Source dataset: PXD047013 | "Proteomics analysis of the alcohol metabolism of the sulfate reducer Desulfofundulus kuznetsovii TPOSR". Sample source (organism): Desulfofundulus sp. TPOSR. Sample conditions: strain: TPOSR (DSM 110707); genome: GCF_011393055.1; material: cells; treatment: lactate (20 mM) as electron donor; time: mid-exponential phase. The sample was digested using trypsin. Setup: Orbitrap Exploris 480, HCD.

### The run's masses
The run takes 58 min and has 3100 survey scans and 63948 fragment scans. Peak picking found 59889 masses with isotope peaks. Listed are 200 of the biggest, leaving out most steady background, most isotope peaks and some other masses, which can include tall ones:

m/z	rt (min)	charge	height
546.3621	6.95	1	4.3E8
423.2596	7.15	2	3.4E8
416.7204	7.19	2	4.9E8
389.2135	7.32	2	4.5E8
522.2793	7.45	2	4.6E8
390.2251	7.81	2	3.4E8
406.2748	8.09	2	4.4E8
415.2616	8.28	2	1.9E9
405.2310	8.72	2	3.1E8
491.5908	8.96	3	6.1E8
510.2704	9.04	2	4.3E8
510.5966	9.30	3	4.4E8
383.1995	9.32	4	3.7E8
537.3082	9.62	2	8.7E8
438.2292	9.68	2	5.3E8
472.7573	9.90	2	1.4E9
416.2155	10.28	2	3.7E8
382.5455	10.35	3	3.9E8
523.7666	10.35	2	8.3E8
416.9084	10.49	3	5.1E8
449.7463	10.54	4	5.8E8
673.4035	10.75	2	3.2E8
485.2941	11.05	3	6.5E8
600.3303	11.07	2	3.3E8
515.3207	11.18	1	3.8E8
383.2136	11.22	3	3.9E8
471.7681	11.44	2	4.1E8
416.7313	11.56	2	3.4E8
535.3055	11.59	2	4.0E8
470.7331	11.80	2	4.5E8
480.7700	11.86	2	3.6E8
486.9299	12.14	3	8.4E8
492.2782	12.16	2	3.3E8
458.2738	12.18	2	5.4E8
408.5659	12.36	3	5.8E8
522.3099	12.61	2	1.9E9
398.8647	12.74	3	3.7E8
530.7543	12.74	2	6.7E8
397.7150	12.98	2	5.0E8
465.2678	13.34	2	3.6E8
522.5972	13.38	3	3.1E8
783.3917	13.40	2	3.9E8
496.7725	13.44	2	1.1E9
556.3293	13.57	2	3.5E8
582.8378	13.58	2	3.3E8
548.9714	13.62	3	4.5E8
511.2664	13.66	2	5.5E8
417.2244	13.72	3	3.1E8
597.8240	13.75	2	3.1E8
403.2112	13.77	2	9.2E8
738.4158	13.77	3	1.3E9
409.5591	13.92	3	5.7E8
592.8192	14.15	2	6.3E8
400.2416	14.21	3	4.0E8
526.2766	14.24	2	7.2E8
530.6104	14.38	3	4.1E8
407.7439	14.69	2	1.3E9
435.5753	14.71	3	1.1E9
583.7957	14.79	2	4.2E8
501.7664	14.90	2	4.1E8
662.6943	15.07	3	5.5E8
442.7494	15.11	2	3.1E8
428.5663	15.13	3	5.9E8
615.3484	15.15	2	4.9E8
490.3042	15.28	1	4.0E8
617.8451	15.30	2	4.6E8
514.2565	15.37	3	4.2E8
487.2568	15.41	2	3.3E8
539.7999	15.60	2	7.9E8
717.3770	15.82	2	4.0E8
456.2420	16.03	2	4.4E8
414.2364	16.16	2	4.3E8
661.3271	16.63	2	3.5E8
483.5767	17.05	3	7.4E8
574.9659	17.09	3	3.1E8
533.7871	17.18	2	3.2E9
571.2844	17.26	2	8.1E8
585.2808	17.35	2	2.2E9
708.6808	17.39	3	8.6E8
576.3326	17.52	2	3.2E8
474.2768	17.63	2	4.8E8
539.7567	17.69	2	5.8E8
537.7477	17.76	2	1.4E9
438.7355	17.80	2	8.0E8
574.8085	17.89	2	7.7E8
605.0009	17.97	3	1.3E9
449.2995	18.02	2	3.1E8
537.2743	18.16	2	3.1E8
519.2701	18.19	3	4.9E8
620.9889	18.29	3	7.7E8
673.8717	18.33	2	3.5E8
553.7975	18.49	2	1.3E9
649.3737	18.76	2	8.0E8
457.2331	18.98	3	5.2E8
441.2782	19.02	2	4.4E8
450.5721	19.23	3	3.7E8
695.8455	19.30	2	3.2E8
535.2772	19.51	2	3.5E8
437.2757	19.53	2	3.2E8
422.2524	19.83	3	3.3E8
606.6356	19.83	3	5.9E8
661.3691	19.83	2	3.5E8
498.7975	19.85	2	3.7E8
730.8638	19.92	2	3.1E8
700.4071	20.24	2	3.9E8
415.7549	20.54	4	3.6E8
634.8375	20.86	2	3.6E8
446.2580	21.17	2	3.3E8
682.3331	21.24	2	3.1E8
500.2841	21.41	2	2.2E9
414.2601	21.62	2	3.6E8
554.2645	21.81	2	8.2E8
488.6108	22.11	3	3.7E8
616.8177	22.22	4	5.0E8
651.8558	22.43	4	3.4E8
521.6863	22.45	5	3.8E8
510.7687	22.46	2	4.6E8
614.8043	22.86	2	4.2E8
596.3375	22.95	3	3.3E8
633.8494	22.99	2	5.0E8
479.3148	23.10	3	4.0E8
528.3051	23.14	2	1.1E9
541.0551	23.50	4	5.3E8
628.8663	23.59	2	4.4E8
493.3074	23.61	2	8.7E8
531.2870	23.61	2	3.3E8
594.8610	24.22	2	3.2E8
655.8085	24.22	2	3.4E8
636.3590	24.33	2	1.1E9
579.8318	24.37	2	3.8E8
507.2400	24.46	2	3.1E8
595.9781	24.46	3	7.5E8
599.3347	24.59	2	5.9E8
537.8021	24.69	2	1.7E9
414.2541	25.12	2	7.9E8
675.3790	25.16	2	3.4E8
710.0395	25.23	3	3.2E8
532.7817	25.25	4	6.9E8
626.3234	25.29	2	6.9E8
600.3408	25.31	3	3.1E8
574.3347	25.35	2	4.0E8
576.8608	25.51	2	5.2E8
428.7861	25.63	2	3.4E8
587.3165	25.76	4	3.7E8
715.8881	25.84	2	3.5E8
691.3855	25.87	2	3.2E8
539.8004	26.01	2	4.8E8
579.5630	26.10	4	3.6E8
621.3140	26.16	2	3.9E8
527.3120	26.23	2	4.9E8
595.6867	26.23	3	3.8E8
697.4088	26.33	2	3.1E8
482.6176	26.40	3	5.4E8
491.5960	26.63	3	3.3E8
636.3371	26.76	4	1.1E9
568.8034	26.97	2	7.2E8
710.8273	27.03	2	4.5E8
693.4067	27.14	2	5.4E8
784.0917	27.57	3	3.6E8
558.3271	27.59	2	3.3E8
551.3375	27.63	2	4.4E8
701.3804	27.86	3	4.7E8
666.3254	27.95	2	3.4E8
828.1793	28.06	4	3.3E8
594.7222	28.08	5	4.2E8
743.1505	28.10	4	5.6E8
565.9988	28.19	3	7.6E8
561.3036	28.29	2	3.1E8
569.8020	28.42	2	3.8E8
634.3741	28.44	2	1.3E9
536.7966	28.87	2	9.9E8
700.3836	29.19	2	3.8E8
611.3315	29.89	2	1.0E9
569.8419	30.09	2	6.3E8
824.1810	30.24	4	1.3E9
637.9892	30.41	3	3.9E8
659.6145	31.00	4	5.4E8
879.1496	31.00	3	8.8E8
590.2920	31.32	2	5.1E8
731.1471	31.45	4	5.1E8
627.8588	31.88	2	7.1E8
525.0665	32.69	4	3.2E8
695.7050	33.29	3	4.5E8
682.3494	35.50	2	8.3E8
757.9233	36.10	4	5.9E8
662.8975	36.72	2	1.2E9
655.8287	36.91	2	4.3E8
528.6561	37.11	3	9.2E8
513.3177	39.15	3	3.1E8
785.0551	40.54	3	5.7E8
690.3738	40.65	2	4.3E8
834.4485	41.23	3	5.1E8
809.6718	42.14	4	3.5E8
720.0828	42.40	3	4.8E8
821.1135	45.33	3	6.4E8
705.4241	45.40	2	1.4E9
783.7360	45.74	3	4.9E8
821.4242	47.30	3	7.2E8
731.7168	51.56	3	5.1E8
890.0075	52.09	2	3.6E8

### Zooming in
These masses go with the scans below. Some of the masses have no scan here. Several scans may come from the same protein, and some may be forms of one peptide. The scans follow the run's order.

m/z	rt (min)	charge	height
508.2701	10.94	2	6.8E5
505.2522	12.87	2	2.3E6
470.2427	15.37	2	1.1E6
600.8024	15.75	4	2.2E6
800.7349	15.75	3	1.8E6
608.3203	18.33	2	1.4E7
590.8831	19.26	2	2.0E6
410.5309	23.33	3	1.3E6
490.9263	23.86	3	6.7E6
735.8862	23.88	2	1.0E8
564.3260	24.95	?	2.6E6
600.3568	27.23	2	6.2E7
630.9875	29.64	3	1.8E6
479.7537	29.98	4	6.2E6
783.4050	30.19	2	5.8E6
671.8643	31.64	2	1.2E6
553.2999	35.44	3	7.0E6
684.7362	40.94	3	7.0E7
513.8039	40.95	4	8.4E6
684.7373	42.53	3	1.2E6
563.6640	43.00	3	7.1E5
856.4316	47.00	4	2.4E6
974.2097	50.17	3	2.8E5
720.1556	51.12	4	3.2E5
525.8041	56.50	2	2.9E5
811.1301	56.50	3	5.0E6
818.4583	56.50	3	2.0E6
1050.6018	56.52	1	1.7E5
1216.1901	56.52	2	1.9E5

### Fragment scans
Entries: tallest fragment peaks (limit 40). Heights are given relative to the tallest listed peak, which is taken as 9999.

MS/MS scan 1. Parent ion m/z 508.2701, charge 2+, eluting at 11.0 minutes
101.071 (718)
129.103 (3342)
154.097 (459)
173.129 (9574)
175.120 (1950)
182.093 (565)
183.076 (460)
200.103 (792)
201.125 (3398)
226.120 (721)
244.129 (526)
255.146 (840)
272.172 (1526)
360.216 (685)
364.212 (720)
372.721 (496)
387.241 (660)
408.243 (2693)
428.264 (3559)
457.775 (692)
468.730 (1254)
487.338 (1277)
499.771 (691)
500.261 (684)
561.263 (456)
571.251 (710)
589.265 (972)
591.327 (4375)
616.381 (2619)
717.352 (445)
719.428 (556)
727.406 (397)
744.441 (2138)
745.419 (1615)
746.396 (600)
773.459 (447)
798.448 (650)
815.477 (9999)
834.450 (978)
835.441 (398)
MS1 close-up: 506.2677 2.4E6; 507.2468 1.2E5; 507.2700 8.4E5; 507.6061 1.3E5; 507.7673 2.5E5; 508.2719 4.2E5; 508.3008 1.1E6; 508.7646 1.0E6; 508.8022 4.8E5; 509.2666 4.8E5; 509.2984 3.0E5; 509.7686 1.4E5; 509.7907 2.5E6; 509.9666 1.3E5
Possible identities:
1) QAD(-h2o)KYGVPR [85%]
Peaks accounted for:
a1 101.071
y1 175.120
b2-H2O 182.093
b2-NH3 183.076
b2 200.103
y2-NH3 255.146
y2 272.172
y6 2+ 360.216
y4 428.264
b5-NH3 571.251
y5 591.327
y6 719.428

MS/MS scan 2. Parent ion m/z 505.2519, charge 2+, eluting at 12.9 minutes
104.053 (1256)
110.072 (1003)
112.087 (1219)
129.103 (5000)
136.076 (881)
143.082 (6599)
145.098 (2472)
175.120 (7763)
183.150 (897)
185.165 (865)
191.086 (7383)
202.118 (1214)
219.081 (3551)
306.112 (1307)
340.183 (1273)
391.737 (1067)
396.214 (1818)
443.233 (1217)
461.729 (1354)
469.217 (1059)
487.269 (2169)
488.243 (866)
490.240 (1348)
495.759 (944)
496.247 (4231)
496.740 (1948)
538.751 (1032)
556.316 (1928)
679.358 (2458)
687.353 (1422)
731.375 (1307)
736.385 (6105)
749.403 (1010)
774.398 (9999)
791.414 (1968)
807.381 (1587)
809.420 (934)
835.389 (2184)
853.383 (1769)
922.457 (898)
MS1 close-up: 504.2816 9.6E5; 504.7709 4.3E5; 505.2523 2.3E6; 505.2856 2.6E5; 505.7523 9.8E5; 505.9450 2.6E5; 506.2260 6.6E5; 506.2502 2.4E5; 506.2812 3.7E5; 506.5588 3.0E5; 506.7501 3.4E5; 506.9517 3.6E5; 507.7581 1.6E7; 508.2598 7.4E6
Possible identities:
1) SMSMIRER [98%]
Peaks accounted for:
imm(M) 104.053
imm(R-NH3) 112.087
y1 175.120
a2 191.086
b2 219.081
b3 306.112
y6 2+ 396.214
y3-NH3 443.233
y7 2+ 461.729
parent-H2O 2+ 496.247
parent-NH3 2+ 496.740
y4-NH3 556.316
y5-NH3 687.353
y6-NH3 774.398
y6 791.414
a7 807.381
b7 835.389
y7 922.457

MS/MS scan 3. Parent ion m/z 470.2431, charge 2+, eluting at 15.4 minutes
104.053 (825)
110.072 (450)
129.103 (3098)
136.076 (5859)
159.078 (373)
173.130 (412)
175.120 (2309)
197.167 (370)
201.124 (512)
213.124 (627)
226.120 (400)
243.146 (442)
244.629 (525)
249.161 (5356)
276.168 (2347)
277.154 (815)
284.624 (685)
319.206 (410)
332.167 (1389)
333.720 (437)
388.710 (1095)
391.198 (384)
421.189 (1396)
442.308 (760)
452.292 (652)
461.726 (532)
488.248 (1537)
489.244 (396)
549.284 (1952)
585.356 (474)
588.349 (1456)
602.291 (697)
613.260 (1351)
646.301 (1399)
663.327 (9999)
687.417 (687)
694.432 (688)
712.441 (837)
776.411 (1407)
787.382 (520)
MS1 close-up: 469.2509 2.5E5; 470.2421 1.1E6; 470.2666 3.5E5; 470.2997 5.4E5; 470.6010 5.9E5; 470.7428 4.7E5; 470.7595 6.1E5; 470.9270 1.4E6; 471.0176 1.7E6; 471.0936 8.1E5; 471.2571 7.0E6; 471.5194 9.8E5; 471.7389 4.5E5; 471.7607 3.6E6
Possible identities:
1) YINKMDR [98%]
Peaks accounted for:
imm(M) 104.053
imm(Y) 136.076
y1 175.120
int(NK) 243.146
a2 249.161
b2 277.154
y5 2+ 332.167
y6 2+ 388.710
b3 391.198
y3 421.189
parent-NH3 2+ 461.726
y4 549.284
y5-NH3 646.301
y5 663.327
y6 776.411

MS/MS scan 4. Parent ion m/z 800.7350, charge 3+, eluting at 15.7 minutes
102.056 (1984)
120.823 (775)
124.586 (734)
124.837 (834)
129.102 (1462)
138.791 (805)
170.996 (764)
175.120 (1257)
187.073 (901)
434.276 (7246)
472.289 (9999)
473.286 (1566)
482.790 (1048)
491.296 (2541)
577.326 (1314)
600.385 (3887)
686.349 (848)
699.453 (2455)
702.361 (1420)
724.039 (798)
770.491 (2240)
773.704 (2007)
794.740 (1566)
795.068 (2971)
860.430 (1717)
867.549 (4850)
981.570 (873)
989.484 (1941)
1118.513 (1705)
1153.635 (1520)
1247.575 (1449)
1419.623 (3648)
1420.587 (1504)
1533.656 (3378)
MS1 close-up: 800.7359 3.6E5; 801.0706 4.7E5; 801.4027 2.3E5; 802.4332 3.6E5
Possible identities:
1) ARMLTETGEEEGDNPAVKPVTR [99%]
Peaks accounted for:
imm(E) 102.056
y1 175.120
int(GE) 187.073
y8 2+ 434.276
y4 472.289
y9-NH3 2+ 482.790
y9 2+ 491.296
y11 2+ 577.326
y5 600.385
y6 699.453
b6 702.361
y7 770.491
parent-H2O 3+ 794.740
parent-NH3 3+ 795.068
b8 860.430
y8 867.549
y9 981.570
b9 989.484
b10 1118.513
y11 1153.635
b11 1247.575
b13 1419.623
b14 1533.656

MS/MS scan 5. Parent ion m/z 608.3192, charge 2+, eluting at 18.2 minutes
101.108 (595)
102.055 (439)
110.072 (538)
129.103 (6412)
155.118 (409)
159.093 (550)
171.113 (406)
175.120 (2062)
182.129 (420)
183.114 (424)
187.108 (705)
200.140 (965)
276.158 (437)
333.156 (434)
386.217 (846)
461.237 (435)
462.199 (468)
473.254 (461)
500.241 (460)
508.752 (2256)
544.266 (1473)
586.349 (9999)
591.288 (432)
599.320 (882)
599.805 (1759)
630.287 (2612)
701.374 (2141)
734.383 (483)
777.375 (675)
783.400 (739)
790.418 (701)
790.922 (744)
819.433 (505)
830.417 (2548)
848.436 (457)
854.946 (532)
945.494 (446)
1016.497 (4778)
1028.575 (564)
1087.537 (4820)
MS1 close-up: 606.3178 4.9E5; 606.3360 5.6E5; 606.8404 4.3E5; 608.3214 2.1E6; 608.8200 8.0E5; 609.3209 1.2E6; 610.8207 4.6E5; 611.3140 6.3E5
Possible identities: unidentified

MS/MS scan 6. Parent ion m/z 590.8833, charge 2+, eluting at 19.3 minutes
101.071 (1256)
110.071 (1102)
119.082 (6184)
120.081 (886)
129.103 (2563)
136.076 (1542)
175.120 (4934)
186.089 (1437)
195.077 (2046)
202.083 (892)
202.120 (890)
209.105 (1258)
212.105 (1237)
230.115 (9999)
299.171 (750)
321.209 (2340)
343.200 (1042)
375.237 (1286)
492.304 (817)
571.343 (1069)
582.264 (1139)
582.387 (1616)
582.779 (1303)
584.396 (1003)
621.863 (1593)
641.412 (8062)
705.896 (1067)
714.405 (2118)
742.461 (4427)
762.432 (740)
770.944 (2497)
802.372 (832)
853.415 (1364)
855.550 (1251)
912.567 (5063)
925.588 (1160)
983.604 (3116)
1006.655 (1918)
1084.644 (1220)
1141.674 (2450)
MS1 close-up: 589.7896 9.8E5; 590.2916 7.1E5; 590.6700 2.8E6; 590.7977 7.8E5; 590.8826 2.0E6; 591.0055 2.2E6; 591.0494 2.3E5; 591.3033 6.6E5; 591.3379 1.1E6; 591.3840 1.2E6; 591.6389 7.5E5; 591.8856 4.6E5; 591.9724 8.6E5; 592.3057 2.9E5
Possible identities: no confident match
Some peaks fit a peptide that may have been co-isolated: TQLGQTGTAGLTPLQKR/3 at m/z 590.67, with y1 175.120, b2 230.115, b3 343.200, y5 641.412, y6 742.461, y8 912.567, y9 983.604, y10 1084.644, y11 1141.674

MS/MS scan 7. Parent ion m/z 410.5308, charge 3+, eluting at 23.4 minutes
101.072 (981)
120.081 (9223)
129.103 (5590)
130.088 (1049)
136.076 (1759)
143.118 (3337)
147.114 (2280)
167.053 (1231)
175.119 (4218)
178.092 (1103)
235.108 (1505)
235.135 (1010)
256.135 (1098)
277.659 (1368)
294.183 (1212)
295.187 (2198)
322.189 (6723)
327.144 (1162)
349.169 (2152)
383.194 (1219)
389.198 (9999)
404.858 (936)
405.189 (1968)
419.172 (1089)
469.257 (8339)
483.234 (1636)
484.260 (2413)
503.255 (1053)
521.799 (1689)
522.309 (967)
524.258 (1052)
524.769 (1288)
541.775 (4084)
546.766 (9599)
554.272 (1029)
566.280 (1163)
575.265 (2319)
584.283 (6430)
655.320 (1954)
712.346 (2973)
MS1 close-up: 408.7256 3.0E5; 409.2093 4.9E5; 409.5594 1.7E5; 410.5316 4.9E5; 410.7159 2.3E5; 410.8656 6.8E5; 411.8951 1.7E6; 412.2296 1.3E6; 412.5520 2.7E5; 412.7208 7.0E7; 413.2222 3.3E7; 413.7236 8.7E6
Possible identities:
1) M(ox)DRVGADFFR [99%]
Peaks accounted for:
imm(F) 120.081
y1 175.119
y3 2+ 235.135
y2 322.189
parent-CH4SO 3+ 389.198
parent-NH3 3+ 404.858
b3 419.172
y3 469.257
y8 2+ 484.260
y9 2+ 541.775
y4-H2O 566.280
b5 575.265
y4 584.283
y5 655.320
y6 712.346

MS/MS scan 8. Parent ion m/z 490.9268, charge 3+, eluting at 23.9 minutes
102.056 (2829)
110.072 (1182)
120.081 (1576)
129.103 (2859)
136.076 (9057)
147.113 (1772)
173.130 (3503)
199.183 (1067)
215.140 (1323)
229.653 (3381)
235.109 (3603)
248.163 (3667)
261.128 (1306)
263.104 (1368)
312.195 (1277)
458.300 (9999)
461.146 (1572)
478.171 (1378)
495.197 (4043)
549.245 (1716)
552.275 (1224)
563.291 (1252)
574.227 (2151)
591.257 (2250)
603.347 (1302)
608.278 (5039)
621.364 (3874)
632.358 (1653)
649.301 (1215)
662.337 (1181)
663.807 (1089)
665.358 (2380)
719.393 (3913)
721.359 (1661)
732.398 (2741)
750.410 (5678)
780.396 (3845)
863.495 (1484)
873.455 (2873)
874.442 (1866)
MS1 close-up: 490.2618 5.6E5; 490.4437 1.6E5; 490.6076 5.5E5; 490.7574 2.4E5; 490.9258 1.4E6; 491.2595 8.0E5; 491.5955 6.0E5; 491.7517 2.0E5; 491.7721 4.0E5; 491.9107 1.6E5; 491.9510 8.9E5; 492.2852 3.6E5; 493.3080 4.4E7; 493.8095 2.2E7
Possible identities:
1) NGAHDIIEYPLTK [99%]
Peaks accounted for:
imm(E) 102.056
imm(H) 110.072
y1-H2O 129.103
imm(Y) 136.076
y1 147.113
int(LT) 215.140
y4 2+ 229.653
y2 248.163
int(PLT) 312.195
y4 458.300
b5-NH3 478.171
b5 495.197
b6-NH3 591.257
y5-H2O 603.347
b6 608.278
y5 621.364
b7 721.359
y6-H2O 732.398
y6 750.410
y7 863.495

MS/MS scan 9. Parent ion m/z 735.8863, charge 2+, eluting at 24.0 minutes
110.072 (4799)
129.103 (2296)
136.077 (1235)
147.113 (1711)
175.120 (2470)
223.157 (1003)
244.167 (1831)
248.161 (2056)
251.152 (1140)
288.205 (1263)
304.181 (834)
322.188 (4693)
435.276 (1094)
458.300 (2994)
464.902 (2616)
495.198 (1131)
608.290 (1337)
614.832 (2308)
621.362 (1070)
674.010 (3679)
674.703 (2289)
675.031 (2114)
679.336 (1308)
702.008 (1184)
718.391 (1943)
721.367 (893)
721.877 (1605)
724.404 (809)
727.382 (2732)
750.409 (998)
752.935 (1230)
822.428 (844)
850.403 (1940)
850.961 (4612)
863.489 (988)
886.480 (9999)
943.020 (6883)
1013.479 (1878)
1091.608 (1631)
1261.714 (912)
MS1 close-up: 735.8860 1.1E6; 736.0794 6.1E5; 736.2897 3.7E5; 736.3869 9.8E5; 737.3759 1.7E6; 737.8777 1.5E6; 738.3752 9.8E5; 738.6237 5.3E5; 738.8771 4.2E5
The same neutral mass as scan 8, in a different charge state and at about the same time. Recurring here: scan 8's b6, b7, y1, y2, y4, y5, y6 and y7.
Possible identities:
1) NGAHDIIEYPLTK [99%]
Peaks accounted for:
imm(H) 110.072
y1-H2O 129.103
imm(Y) 136.077
y1 147.113
y2 248.161
y4 458.300
b5 495.198
b6 608.290
y10 2+ 614.832
y5 621.362
b7 721.367
parent-NH3 2+ 727.382
y6 750.409
b8 850.403
y7 863.489
b9 1013.479
y9 1091.608

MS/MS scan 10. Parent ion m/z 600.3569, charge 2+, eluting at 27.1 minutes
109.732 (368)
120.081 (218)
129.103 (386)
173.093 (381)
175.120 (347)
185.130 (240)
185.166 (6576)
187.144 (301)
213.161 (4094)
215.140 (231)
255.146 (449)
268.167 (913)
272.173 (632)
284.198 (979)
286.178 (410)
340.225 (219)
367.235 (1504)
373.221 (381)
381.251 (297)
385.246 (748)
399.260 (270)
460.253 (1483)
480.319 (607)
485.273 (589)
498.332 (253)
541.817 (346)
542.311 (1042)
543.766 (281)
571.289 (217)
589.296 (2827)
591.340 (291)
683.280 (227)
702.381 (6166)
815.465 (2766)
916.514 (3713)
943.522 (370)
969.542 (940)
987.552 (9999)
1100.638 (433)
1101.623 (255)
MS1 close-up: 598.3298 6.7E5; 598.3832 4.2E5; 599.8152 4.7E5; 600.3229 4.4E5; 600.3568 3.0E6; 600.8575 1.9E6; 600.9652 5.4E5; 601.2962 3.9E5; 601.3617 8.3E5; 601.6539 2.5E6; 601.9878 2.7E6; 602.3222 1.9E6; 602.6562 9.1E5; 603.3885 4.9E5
Possible identities:
1) VIATILESTPR [99%]
Peaks accounted for:
int(AT) 173.093
y1 175.120
int(IA) 185.130
a2 185.166
int(TI-CO) 187.144
b2 213.161
int(TI) 215.140
y2-NH3 255.146
int(IAT-H2O) 268.167
y2 272.173
b3 284.198
int(IAT) 286.178
b4-H2O 367.235
y3 373.221
b4 385.246
int(IATI) 399.260
y4 460.253
b5-H2O 480.319
y9-H2O 2+ 485.273
b5 498.332
y10-H2O 2+ 541.817
y10-NH3 2+ 542.311
y5-H2O 571.289
y5 589.296
y6 702.381
y7 815.465
y8 916.514
y9-H2O 969.542
y9 987.552
y10 1100.638

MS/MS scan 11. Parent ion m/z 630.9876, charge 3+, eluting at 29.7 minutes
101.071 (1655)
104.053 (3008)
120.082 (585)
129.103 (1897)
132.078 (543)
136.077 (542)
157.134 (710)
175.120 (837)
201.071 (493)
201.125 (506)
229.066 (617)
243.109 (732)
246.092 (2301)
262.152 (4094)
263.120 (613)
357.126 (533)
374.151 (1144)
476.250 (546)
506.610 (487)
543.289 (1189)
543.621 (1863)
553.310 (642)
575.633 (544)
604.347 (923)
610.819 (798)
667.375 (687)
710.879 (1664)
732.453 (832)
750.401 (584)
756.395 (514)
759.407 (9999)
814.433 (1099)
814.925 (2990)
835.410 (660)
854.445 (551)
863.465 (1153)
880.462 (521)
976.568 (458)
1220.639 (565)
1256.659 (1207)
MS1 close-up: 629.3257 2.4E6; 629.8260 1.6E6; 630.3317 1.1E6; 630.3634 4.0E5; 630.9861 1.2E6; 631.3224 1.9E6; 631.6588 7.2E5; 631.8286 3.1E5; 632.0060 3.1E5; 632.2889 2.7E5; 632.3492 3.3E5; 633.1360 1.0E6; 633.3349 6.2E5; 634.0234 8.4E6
Possible identities:
1) MNQPSLDELMKKVDSR [99%]
Peaks accounted for:
imm(Q) 101.071
imm(M) 104.053
y1 175.120
int(SL) 201.125
b2-NH3 229.066
int(NQ) 243.109
b2 246.092
y2 262.152
b3-NH3 357.126
b3 374.151
y4 476.250
y13 3+ 506.610
y9 2+ 553.310
y5 604.347
y10 2+ 610.819
y12 2+ 710.879
y13-H2O 2+ 750.401
y13 2+ 759.407
y14-H2O 2+ 814.433
y14-NH3 2+ 814.925
y15 2+ 880.462
y8 976.568
y10 1220.639

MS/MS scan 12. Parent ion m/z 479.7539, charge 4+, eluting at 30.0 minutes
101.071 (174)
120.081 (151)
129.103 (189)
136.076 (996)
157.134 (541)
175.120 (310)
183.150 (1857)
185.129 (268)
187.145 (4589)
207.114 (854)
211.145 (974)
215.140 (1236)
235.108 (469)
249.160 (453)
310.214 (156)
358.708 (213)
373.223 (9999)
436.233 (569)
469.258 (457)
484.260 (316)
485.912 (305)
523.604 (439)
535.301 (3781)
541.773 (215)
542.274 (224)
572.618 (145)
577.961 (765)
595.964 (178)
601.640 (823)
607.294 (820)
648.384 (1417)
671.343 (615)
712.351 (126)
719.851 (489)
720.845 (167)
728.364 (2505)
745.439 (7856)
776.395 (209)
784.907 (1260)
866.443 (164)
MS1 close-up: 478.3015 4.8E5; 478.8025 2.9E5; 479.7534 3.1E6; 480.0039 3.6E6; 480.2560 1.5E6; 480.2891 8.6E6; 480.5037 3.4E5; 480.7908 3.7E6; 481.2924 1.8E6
Relative to scan 7, this peptide measures about 686.42 Da heavier. Shared peaks include that scan's y1, y3, y6, y8 2+ and y9 2+.
Possible identities:
1) IAYINKMDRVGADFFR [99%]
Peaks accounted for:
imm(F) 120.081
imm(Y) 136.076
a2 157.134
y1 175.120
b2 185.129
y3 469.258
y8 2+ 484.260
y12 3+ 485.912
y13 3+ 523.604
y9 2+ 541.773
y9 2+ 13C 542.274
y14 3+ 577.961
y15 3+ 601.640
y10 2+ 607.294
y11 2+ 671.343
y6 712.351
y12-NH3 2+ 719.851
y12 2+ 728.364
y13-NH3 2+ 776.395
y13 2+ 784.907
y14 2+ 866.443

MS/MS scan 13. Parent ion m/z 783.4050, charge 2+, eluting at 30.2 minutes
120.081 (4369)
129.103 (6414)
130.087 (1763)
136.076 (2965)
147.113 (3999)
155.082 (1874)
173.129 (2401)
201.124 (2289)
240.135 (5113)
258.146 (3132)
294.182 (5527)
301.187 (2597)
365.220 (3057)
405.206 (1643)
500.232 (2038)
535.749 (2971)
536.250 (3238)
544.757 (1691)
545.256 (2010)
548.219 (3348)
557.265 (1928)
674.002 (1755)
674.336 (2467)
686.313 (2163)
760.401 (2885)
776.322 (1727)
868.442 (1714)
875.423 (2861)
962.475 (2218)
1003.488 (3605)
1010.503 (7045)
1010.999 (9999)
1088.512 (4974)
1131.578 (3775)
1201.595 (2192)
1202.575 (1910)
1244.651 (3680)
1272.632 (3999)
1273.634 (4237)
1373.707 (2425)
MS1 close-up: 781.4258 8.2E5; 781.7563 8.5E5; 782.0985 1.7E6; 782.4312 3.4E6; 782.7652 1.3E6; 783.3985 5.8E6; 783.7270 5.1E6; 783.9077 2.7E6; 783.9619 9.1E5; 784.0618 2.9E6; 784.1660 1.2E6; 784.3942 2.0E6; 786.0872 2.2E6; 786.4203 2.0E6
Possible identities:
1) VARDDEPFSALAFK [90%]
Peaks accounted for:
imm(F) 120.081
y1-H2O 129.103
y1-NH3 130.087
y1 147.113
y2 294.182
y3 365.220
b9-H2O 2+ 500.232
b10-H2O 2+ 535.749
b10-NH3 2+ 536.250
b10 2+ 544.757
b10 2+ 13C 545.256
b5 557.265
b6 686.313
b10 1088.512
b11 1201.595
b12 1272.632
b12 13C 1273.634

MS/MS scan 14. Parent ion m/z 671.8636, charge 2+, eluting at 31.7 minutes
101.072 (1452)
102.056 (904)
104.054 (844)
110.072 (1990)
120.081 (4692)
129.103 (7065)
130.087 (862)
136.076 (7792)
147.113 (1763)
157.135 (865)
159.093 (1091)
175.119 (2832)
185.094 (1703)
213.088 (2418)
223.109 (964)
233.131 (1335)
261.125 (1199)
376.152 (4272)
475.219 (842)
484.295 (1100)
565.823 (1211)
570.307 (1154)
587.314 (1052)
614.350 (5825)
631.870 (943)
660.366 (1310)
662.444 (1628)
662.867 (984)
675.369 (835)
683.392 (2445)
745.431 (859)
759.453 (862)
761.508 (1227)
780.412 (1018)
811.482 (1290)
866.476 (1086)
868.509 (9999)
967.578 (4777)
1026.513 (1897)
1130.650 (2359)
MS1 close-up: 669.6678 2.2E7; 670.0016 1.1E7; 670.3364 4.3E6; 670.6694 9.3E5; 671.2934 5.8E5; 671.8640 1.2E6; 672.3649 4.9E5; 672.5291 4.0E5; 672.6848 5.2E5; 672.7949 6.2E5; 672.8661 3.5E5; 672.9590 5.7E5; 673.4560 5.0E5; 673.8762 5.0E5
Possible identities:
1) DPYVGKLTFFR [99%]
Peaks accounted for:
imm(F) 120.081
imm(Y) 136.076
y1 175.119
a2 185.094
b2 213.088
int(PY-CO) 233.131
int(PY) 261.125
b3 376.152
b4 475.219
y8 2+ 484.295
y9 2+ 565.823
y4 570.307
y10 2+ 614.350
parent-H2O 2+ 662.867
y5 683.392
y6 811.482
y7 868.509
y8 967.578
y9 1130.650

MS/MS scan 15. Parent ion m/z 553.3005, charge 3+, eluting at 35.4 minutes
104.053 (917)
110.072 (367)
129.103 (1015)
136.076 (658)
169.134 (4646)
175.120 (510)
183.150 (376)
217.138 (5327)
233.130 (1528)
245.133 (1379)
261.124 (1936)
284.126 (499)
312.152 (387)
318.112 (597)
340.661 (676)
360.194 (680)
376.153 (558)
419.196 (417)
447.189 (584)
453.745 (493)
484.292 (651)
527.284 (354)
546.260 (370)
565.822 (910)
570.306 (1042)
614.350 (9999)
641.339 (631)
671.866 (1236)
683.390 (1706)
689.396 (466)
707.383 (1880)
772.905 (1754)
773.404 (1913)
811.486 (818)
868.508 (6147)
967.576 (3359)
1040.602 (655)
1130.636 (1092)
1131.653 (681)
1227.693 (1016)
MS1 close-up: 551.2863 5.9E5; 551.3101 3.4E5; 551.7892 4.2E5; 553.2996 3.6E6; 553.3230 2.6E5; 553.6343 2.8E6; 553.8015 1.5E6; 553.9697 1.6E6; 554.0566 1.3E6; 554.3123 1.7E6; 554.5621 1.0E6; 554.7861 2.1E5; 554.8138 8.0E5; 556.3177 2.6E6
Compared with scan 14, this peptide measures about 315.17 Da heavier. Shared peaks include that scan's y5, y6, y7, y8, y8 2+, y9, y9 2+ and y10 2+.
Possible identities:
1) IMADPYVGKLTFFR [99%]
Peaks accounted for:
imm(M) 104.053
imm(Y) 136.076
y1 175.120
a2 217.138
int(PY-CO) 233.130
b2 245.133
int(PY) 261.124
int(ADP) 284.126
int(MAD) 318.112
int(PYV) 360.194
int(DPY) 376.153
int(ADPY) 447.189
y8 2+ 484.292
y9 2+ 565.822
y4 570.306
y10 2+ 614.350
y11 2+ 671.866
y5 683.390
y12 2+ 707.383
y13 2+ 772.905
y13 2+ 13C 773.404
y6 811.486
y7 868.508
y8 967.576
y9 1130.636
y10 1227.693

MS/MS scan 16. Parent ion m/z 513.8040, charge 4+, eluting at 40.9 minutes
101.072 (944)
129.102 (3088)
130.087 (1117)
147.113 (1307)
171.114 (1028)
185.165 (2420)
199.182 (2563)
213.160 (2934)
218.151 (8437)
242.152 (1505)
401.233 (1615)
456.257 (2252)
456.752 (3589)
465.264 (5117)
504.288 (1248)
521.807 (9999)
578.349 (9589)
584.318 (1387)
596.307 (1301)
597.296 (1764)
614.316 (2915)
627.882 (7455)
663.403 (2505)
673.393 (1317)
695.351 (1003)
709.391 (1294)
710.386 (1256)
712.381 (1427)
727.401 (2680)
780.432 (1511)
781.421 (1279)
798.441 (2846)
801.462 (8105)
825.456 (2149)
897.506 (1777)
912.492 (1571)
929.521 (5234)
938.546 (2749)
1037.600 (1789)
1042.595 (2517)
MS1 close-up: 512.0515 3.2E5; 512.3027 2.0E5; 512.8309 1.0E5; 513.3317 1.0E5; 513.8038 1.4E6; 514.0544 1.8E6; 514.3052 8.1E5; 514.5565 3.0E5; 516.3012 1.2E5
Possible identities:
1) EKLENLAVLLQGALRADAK [99%]
Peaks accounted for:
imm(Q) 101.072
y1-H2O 129.102
y1-NH3 130.087
y1 147.113
int(AV) 171.114
int(VL-CO) 185.165
int(VL) 213.160
y2 218.151
int(LQ) 242.152
y8 2+ 401.233
y9-H2O 2+ 456.257
y9-NH3 2+ 456.752
y9 2+ 465.264
y10 2+ 521.807
y11 2+ 578.349
b5-H2O 596.307
b5-NH3 597.296
b5 614.316
y12 2+ 627.882
y13 2+ 663.403
b6-H2O 709.391
b6 727.401
b7-H2O 780.432
b7-NH3 781.421
b7 798.441
y8 801.462
b8 897.506
y9-NH3 912.492
y9 929.521
y10 1042.595

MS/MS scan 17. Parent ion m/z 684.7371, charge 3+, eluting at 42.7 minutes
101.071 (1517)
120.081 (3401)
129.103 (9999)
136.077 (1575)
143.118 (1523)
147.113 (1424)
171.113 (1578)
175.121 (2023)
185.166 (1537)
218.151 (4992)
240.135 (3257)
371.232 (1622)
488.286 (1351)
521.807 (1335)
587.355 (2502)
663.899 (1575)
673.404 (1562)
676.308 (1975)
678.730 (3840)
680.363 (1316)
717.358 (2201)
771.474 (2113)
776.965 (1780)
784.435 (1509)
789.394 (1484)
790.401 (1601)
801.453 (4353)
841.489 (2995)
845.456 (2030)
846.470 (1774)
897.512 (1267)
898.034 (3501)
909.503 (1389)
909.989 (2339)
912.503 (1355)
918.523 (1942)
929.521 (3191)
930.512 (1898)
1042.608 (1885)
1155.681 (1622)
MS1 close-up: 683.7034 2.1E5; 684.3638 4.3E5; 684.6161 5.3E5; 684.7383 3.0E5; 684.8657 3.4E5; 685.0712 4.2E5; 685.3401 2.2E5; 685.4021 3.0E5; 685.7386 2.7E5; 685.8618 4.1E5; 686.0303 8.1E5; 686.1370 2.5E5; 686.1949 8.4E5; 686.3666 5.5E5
Same neutral mass as scan 16, at another charge, but 2 min later. Shared peaks include scan 16's b8, y1, y2, y9, y10 and y10 2+.
Possible identities:
1) EKLENLAVLLQGALRADAK [99%]
Peaks accounted for:
imm(Q) 101.071
y1-H2O 129.103
int(AV-CO) 143.118
y1 147.113
int(AV) 171.113
y2 218.151
b2-H2O 240.135
b3 371.232
y10 2+ 521.807
y6 673.404
parent-H2O 3+ 678.730
y15 2+ 776.965
y8-NH3 784.435
y16 2+ 841.489
b8 897.512
y17 2+ 898.034
y9-NH3 912.503
y9 929.521
y10 1042.608

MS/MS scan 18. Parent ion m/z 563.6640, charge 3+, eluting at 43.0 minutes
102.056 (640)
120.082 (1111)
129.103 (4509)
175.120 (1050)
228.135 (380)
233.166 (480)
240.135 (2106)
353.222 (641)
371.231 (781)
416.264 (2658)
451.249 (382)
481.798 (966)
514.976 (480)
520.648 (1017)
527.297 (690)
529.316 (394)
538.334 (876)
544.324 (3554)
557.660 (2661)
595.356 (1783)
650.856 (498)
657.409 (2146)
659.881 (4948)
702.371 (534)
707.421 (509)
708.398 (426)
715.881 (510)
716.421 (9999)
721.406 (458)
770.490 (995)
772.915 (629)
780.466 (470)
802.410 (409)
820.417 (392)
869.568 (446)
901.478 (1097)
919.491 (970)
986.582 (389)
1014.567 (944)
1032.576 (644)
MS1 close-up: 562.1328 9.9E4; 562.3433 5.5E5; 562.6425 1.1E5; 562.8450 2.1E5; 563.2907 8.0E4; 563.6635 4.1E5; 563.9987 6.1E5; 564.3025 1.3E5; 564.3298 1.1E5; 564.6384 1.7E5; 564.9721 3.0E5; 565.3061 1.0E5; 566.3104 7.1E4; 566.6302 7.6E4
Possible identities: unknown

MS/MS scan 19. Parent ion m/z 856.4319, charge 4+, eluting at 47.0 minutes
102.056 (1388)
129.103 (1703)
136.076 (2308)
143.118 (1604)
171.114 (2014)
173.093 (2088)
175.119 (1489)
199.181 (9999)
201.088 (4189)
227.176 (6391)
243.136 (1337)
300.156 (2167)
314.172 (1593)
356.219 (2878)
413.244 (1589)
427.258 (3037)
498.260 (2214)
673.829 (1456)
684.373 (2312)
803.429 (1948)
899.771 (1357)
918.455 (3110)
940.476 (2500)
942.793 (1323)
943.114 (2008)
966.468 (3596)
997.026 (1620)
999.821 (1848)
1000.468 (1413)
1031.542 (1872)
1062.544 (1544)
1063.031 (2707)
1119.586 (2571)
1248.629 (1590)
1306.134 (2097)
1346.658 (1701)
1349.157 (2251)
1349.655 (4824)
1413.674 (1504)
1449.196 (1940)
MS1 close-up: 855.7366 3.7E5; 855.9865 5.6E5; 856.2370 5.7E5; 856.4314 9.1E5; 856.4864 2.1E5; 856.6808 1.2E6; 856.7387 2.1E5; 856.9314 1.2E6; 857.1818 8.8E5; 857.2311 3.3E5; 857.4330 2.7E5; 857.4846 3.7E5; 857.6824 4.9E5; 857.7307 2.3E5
Possible identities:
1) LLEAVAESDEELMIKYLEGE(me)ELTEEEIKR [15%]
2) LLEAVAESDEELMIKYLEGEE(me)LTEEEIKR [15%]
Peaks accounted for (best match):
imm(E) 102.056
imm(Y) 136.076
int(AV-CO) 143.118
int(AV) 171.114
int(EA-CO) 173.093
y1 175.119
a2 199.181
int(EA) 201.088
b2 227.176
int(EAV) 300.156
int(LEA) 314.172
b3 356.219
b4 427.258
y6 803.429
y22 3+ 899.771
y15 2+ 940.476
y23 3+ 942.793
y24 3+ 966.468
y16 2+ 997.026
y17 2+ 1062.544
y11 1346.658
y22 2+ 1349.157
y22 2+ 13C 1349.655
y23 2+ 1413.674
y24 2+ 1449.196

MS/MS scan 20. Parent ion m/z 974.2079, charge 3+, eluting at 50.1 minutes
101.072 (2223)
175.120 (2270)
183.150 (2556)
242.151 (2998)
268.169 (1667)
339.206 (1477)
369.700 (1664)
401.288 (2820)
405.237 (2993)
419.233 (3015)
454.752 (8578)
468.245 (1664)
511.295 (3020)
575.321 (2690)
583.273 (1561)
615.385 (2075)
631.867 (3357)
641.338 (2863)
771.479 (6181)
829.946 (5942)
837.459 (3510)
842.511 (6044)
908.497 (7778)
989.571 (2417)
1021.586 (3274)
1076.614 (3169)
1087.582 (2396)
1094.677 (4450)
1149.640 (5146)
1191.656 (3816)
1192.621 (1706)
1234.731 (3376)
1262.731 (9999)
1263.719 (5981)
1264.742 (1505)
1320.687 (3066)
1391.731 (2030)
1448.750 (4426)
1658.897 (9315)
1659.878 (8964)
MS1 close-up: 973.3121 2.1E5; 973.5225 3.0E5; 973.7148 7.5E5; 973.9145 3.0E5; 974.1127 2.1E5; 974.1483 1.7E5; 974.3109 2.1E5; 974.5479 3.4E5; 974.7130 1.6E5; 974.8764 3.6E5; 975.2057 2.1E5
Possible identities:
1) ERLGANPVAIQLPIGAEDSFAGVVDLIR [98%]
Peaks accounted for:
imm(Q) 101.072
y1 175.120
int(IQ) 242.151
int(PVA) 268.169
int(QLP) 339.206
b7 2+ 369.700
y3 401.288
b8 2+ 419.233
b9 2+ 454.752
int(PIGAE) 468.245
b10 2+ 511.295
b11 2+ 575.321
int(PIGAED) 583.273
y5 615.385
b12 2+ 631.867
b6 641.338
y7 771.479
y16 2+ 829.946
b8 837.459
y8 842.511
b9 908.497
y9 989.571
b10 1021.586
y10 1076.614
b11 1149.640
y11 1191.656
a12 1234.731
b12 1262.731
y12 1320.687
y13 1391.731
y14 1448.750
y16 1658.897

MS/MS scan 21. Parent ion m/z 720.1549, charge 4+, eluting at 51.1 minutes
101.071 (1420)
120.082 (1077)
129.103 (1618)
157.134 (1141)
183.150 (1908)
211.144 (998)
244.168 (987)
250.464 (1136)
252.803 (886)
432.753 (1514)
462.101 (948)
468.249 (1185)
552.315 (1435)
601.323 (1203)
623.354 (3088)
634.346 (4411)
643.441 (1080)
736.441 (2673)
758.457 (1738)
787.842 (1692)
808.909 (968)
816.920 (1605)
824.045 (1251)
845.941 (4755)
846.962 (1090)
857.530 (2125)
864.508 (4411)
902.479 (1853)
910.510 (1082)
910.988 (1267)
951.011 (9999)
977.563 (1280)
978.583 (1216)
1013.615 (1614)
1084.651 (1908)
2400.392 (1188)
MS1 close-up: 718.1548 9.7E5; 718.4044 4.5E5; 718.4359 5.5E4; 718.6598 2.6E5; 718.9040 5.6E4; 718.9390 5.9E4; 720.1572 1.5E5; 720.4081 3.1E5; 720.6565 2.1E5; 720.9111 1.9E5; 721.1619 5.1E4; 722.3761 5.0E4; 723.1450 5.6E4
Possible identities:
1) LGANPVAIQLPIGAEDSFAGVVDLIRNK [90%]
Peaks accounted for:
imm(Q) 101.071
imm(F) 120.082
y1-H2O 129.103
int(LP-CO) 183.150
int(LP) 211.144
int(PIGAE) 468.249
b6 552.315
b7 623.354
y18 3+ 634.346
b8 736.441
y6 758.457
y15-NH3 2+ 808.909
y16 2+ 845.941
y7 857.530
b9 864.508
y17 2+ 902.479
y18 2+ 951.011
y9 1013.615
y10 1084.651

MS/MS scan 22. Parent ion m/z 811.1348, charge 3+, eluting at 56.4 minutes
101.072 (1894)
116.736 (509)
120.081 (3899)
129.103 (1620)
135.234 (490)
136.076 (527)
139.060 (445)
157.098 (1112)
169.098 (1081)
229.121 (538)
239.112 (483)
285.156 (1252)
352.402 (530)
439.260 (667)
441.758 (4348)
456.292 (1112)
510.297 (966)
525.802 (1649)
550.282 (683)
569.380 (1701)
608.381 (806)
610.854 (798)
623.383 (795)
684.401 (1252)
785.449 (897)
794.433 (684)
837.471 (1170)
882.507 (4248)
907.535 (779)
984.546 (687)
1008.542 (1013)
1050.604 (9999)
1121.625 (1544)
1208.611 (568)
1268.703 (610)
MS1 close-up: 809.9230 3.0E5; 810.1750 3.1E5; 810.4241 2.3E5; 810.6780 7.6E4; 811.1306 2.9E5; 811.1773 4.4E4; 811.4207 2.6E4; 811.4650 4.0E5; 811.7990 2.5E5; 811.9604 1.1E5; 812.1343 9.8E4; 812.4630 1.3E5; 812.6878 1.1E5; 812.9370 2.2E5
Possible identities:
1) GVQPLLDAIVDFLPAPTDIPAIR [90%]
Peaks accounted for:
imm(Q) 101.072
imm(F) 120.081
a2 129.103
b2 157.098
int(PA) 169.098
int(LD) 229.121
b3 285.156
y4-NH3 439.260
y8 2+ 441.758
y4 456.292
int(PLLDA) 510.297
y10 2+ 525.802
y5 569.380
b6 608.381
int(PLLDAI) 623.383
y6 684.401
y7 785.449
b8 794.433
y8 882.507
b9 907.535
y10 1050.604
b11 1121.625
b12 1268.703

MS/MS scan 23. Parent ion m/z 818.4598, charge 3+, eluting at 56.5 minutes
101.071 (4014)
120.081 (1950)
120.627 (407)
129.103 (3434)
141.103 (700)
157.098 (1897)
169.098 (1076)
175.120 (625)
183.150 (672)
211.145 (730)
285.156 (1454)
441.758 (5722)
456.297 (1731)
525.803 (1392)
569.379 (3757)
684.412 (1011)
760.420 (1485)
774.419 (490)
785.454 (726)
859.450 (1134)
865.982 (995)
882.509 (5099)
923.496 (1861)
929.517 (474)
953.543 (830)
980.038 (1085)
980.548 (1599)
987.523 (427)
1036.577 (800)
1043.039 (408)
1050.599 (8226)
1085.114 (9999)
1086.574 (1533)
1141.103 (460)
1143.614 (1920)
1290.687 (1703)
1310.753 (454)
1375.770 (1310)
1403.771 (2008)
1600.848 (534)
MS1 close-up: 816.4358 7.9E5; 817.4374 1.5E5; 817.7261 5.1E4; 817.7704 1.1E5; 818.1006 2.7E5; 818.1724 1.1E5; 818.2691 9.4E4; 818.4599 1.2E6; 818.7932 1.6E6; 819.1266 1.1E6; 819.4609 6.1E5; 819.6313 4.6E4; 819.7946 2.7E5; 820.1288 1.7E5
Relative to scan 22, the neutral mass is about 21.97 Da heavier. Recurring here: that scan's y4, y5, y6, y7, y8, y8 2+, y10 and y10 2+. Shifted by that mass: scan 22's b11 to 1143.614, b12 to 1290.687.
Possible identities:
1) GVQPLLDAIVDFLPAPTDIPAIR + a sodium ion in place of a proton (+21.982 Da) (site open) [90%]
Peaks accounted for:
imm(Q) 101.071
imm(F) 120.081
a2 129.103
int(PA-CO) 141.103
b2 157.098
int(PA) 169.098
y1 175.120
int(PL-CO) 183.150
int(PL) 211.145
b3 285.156
y8 2+ 441.758
y4 456.297
y10 2+ 525.803
y5 569.379
y6 684.412
y7 785.454
y16 2+ 865.982
y8 882.509
y17 2+ 923.496
y9 953.543
y18 2+ 980.038
y18 2+ 13C 980.548
y19 2+ 1036.577
y10 1050.599
y20 2+ 1085.114
b11 1143.614
b12 1290.687
y12 1310.753
a13 1375.770
b13 1403.771

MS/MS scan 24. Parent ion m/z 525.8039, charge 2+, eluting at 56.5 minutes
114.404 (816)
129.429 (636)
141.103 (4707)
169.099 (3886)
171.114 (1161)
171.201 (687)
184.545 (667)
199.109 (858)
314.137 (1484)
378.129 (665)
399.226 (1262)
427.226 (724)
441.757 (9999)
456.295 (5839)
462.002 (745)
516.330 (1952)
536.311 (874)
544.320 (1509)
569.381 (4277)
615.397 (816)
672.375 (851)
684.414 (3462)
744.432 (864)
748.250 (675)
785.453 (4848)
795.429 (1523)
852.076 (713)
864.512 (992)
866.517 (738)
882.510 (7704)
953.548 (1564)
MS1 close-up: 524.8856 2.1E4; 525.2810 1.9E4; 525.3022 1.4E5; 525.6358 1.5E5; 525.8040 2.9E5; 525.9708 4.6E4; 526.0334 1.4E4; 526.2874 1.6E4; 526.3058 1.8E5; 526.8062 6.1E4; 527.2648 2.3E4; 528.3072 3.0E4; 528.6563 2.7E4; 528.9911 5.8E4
Against scan 22, this peptide measures about 1380.79 Da lighter. The two peak together, so the shorter may have broken off the longer in the ion source. The peaks in common include that scan's y4, y5, y6, y7, y8 and y8 2+.
Possible identities:
1) PAPTDIPAIR [99%]
Peaks accounted for:
a2 141.103
b2 169.099
int(PT-CO) 171.114
int(PT) 199.109
int(PTD) 314.137
y8 2+ 441.757
y4 456.295
y5 569.381
y6 684.414
y7 785.453
y8-H2O 864.512
y8 882.510
y9 953.548

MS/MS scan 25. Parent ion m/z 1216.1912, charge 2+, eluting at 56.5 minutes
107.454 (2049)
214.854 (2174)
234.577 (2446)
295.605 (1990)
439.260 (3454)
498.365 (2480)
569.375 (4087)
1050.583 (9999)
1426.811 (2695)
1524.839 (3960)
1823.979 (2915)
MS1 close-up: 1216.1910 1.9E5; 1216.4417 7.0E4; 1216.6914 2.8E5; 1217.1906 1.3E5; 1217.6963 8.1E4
Possible identities:
1) GVQPLLDAIVDFLPAPTDIPAIR [60%]
Peaks accounted for:
y4-NH3 439.260
y5 569.375
y10 1050.583
y14 1524.839
y17 1823.979

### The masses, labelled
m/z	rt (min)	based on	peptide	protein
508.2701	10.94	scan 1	QAD(-h2o)KYGVPR	fusA
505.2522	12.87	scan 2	SMSMIRER	fusA
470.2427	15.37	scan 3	YINKMDR	fusA
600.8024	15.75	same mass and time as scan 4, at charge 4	ARMLTETGEEEGDNPAVKPVTR	rpoZ
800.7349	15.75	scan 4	ARMLTETGEEEGDNPAVKPVTR	rpoZ
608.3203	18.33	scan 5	not assigned	-
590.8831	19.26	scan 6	not assigned	-
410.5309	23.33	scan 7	M(ox)DRVGADFFR	fusA
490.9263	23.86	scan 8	NGAHDIIEYPLTK	hisG
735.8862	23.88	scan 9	NGAHDIIEYPLTK	hisG
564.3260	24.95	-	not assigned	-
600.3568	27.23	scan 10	VIATILESTPR	hisG
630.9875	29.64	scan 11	MNQPSLDELMKKVDSR	rpoZ
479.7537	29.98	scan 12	IAYINKMDRVGADFFR	fusA
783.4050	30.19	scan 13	VARDDEPFSALAFK	fusA
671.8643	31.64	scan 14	DPYVGKLTFFR	fusA
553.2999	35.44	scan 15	IMADPYVGKLTFFR	fusA
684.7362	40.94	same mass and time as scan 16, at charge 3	EKLENLAVLLQGALRADAK	hisG
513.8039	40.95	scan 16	EKLENLAVLLQGALRADAK	hisG
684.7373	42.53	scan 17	EKLENLAVLLQGALRADAK	hisG
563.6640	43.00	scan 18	not assigned	-
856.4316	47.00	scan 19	LLEAVAESDEELMIKYLEGE(me)ELTEEEIKR (only a guess)	fusA, if the peptide is right
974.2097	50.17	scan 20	ERLGANPVAIQLPIGAEDSFAGVVDLIR	fusA
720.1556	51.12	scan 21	LGANPVAIQLPIGAEDSFAGVVDLIRNK	fusA
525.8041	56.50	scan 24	PAPTDIPAIR	fusA
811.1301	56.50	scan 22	GVQPLLDAIVDFLPAPTDIPAIR	fusA
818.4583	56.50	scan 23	GVQPLLDAIVDFLPAPTDIPAIR and a sodium ion in place of a proton (+21.982 Da), position not fixed by the fragments	fusA
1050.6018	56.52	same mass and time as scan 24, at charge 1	PAPTDIPAIR	fusA
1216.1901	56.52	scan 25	GVQPLLDAIVDFLPAPTDIPAIR (uncertain)	fusA, if the peptide is right

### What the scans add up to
- Scans 1, 2, 3, 7, 12, 13, 14, 15, 20, 21, 22, 23 and 24: 12 peptides of Elongation factor G (fusA, A0A1M6LYS9, Desulfofundulus thermosubterraneus). These scans cover residues 122-182, 266-288 and 301-328 of its 691 residues. Scans 19 and 25 may belong here too.
- Scans 4 and 11: 2 peptides of DNA-directed RNA polymerase subunit omega (rpoZ, A0A1M6BQE5, Desulfofundulus thermosubterraneus). These scans cover residues 1-16 and 27-48 of its 68 residues.
- Scans 8, 9, 10, 16 and 17: 3 peptides of ATP phosphoribosyltransferase (hisG, A0A1M6IHE6, Desulfofundulus thermosubterraneus). These scans cover residues 174-184, 199-217 and 274-286 of its 289 residues.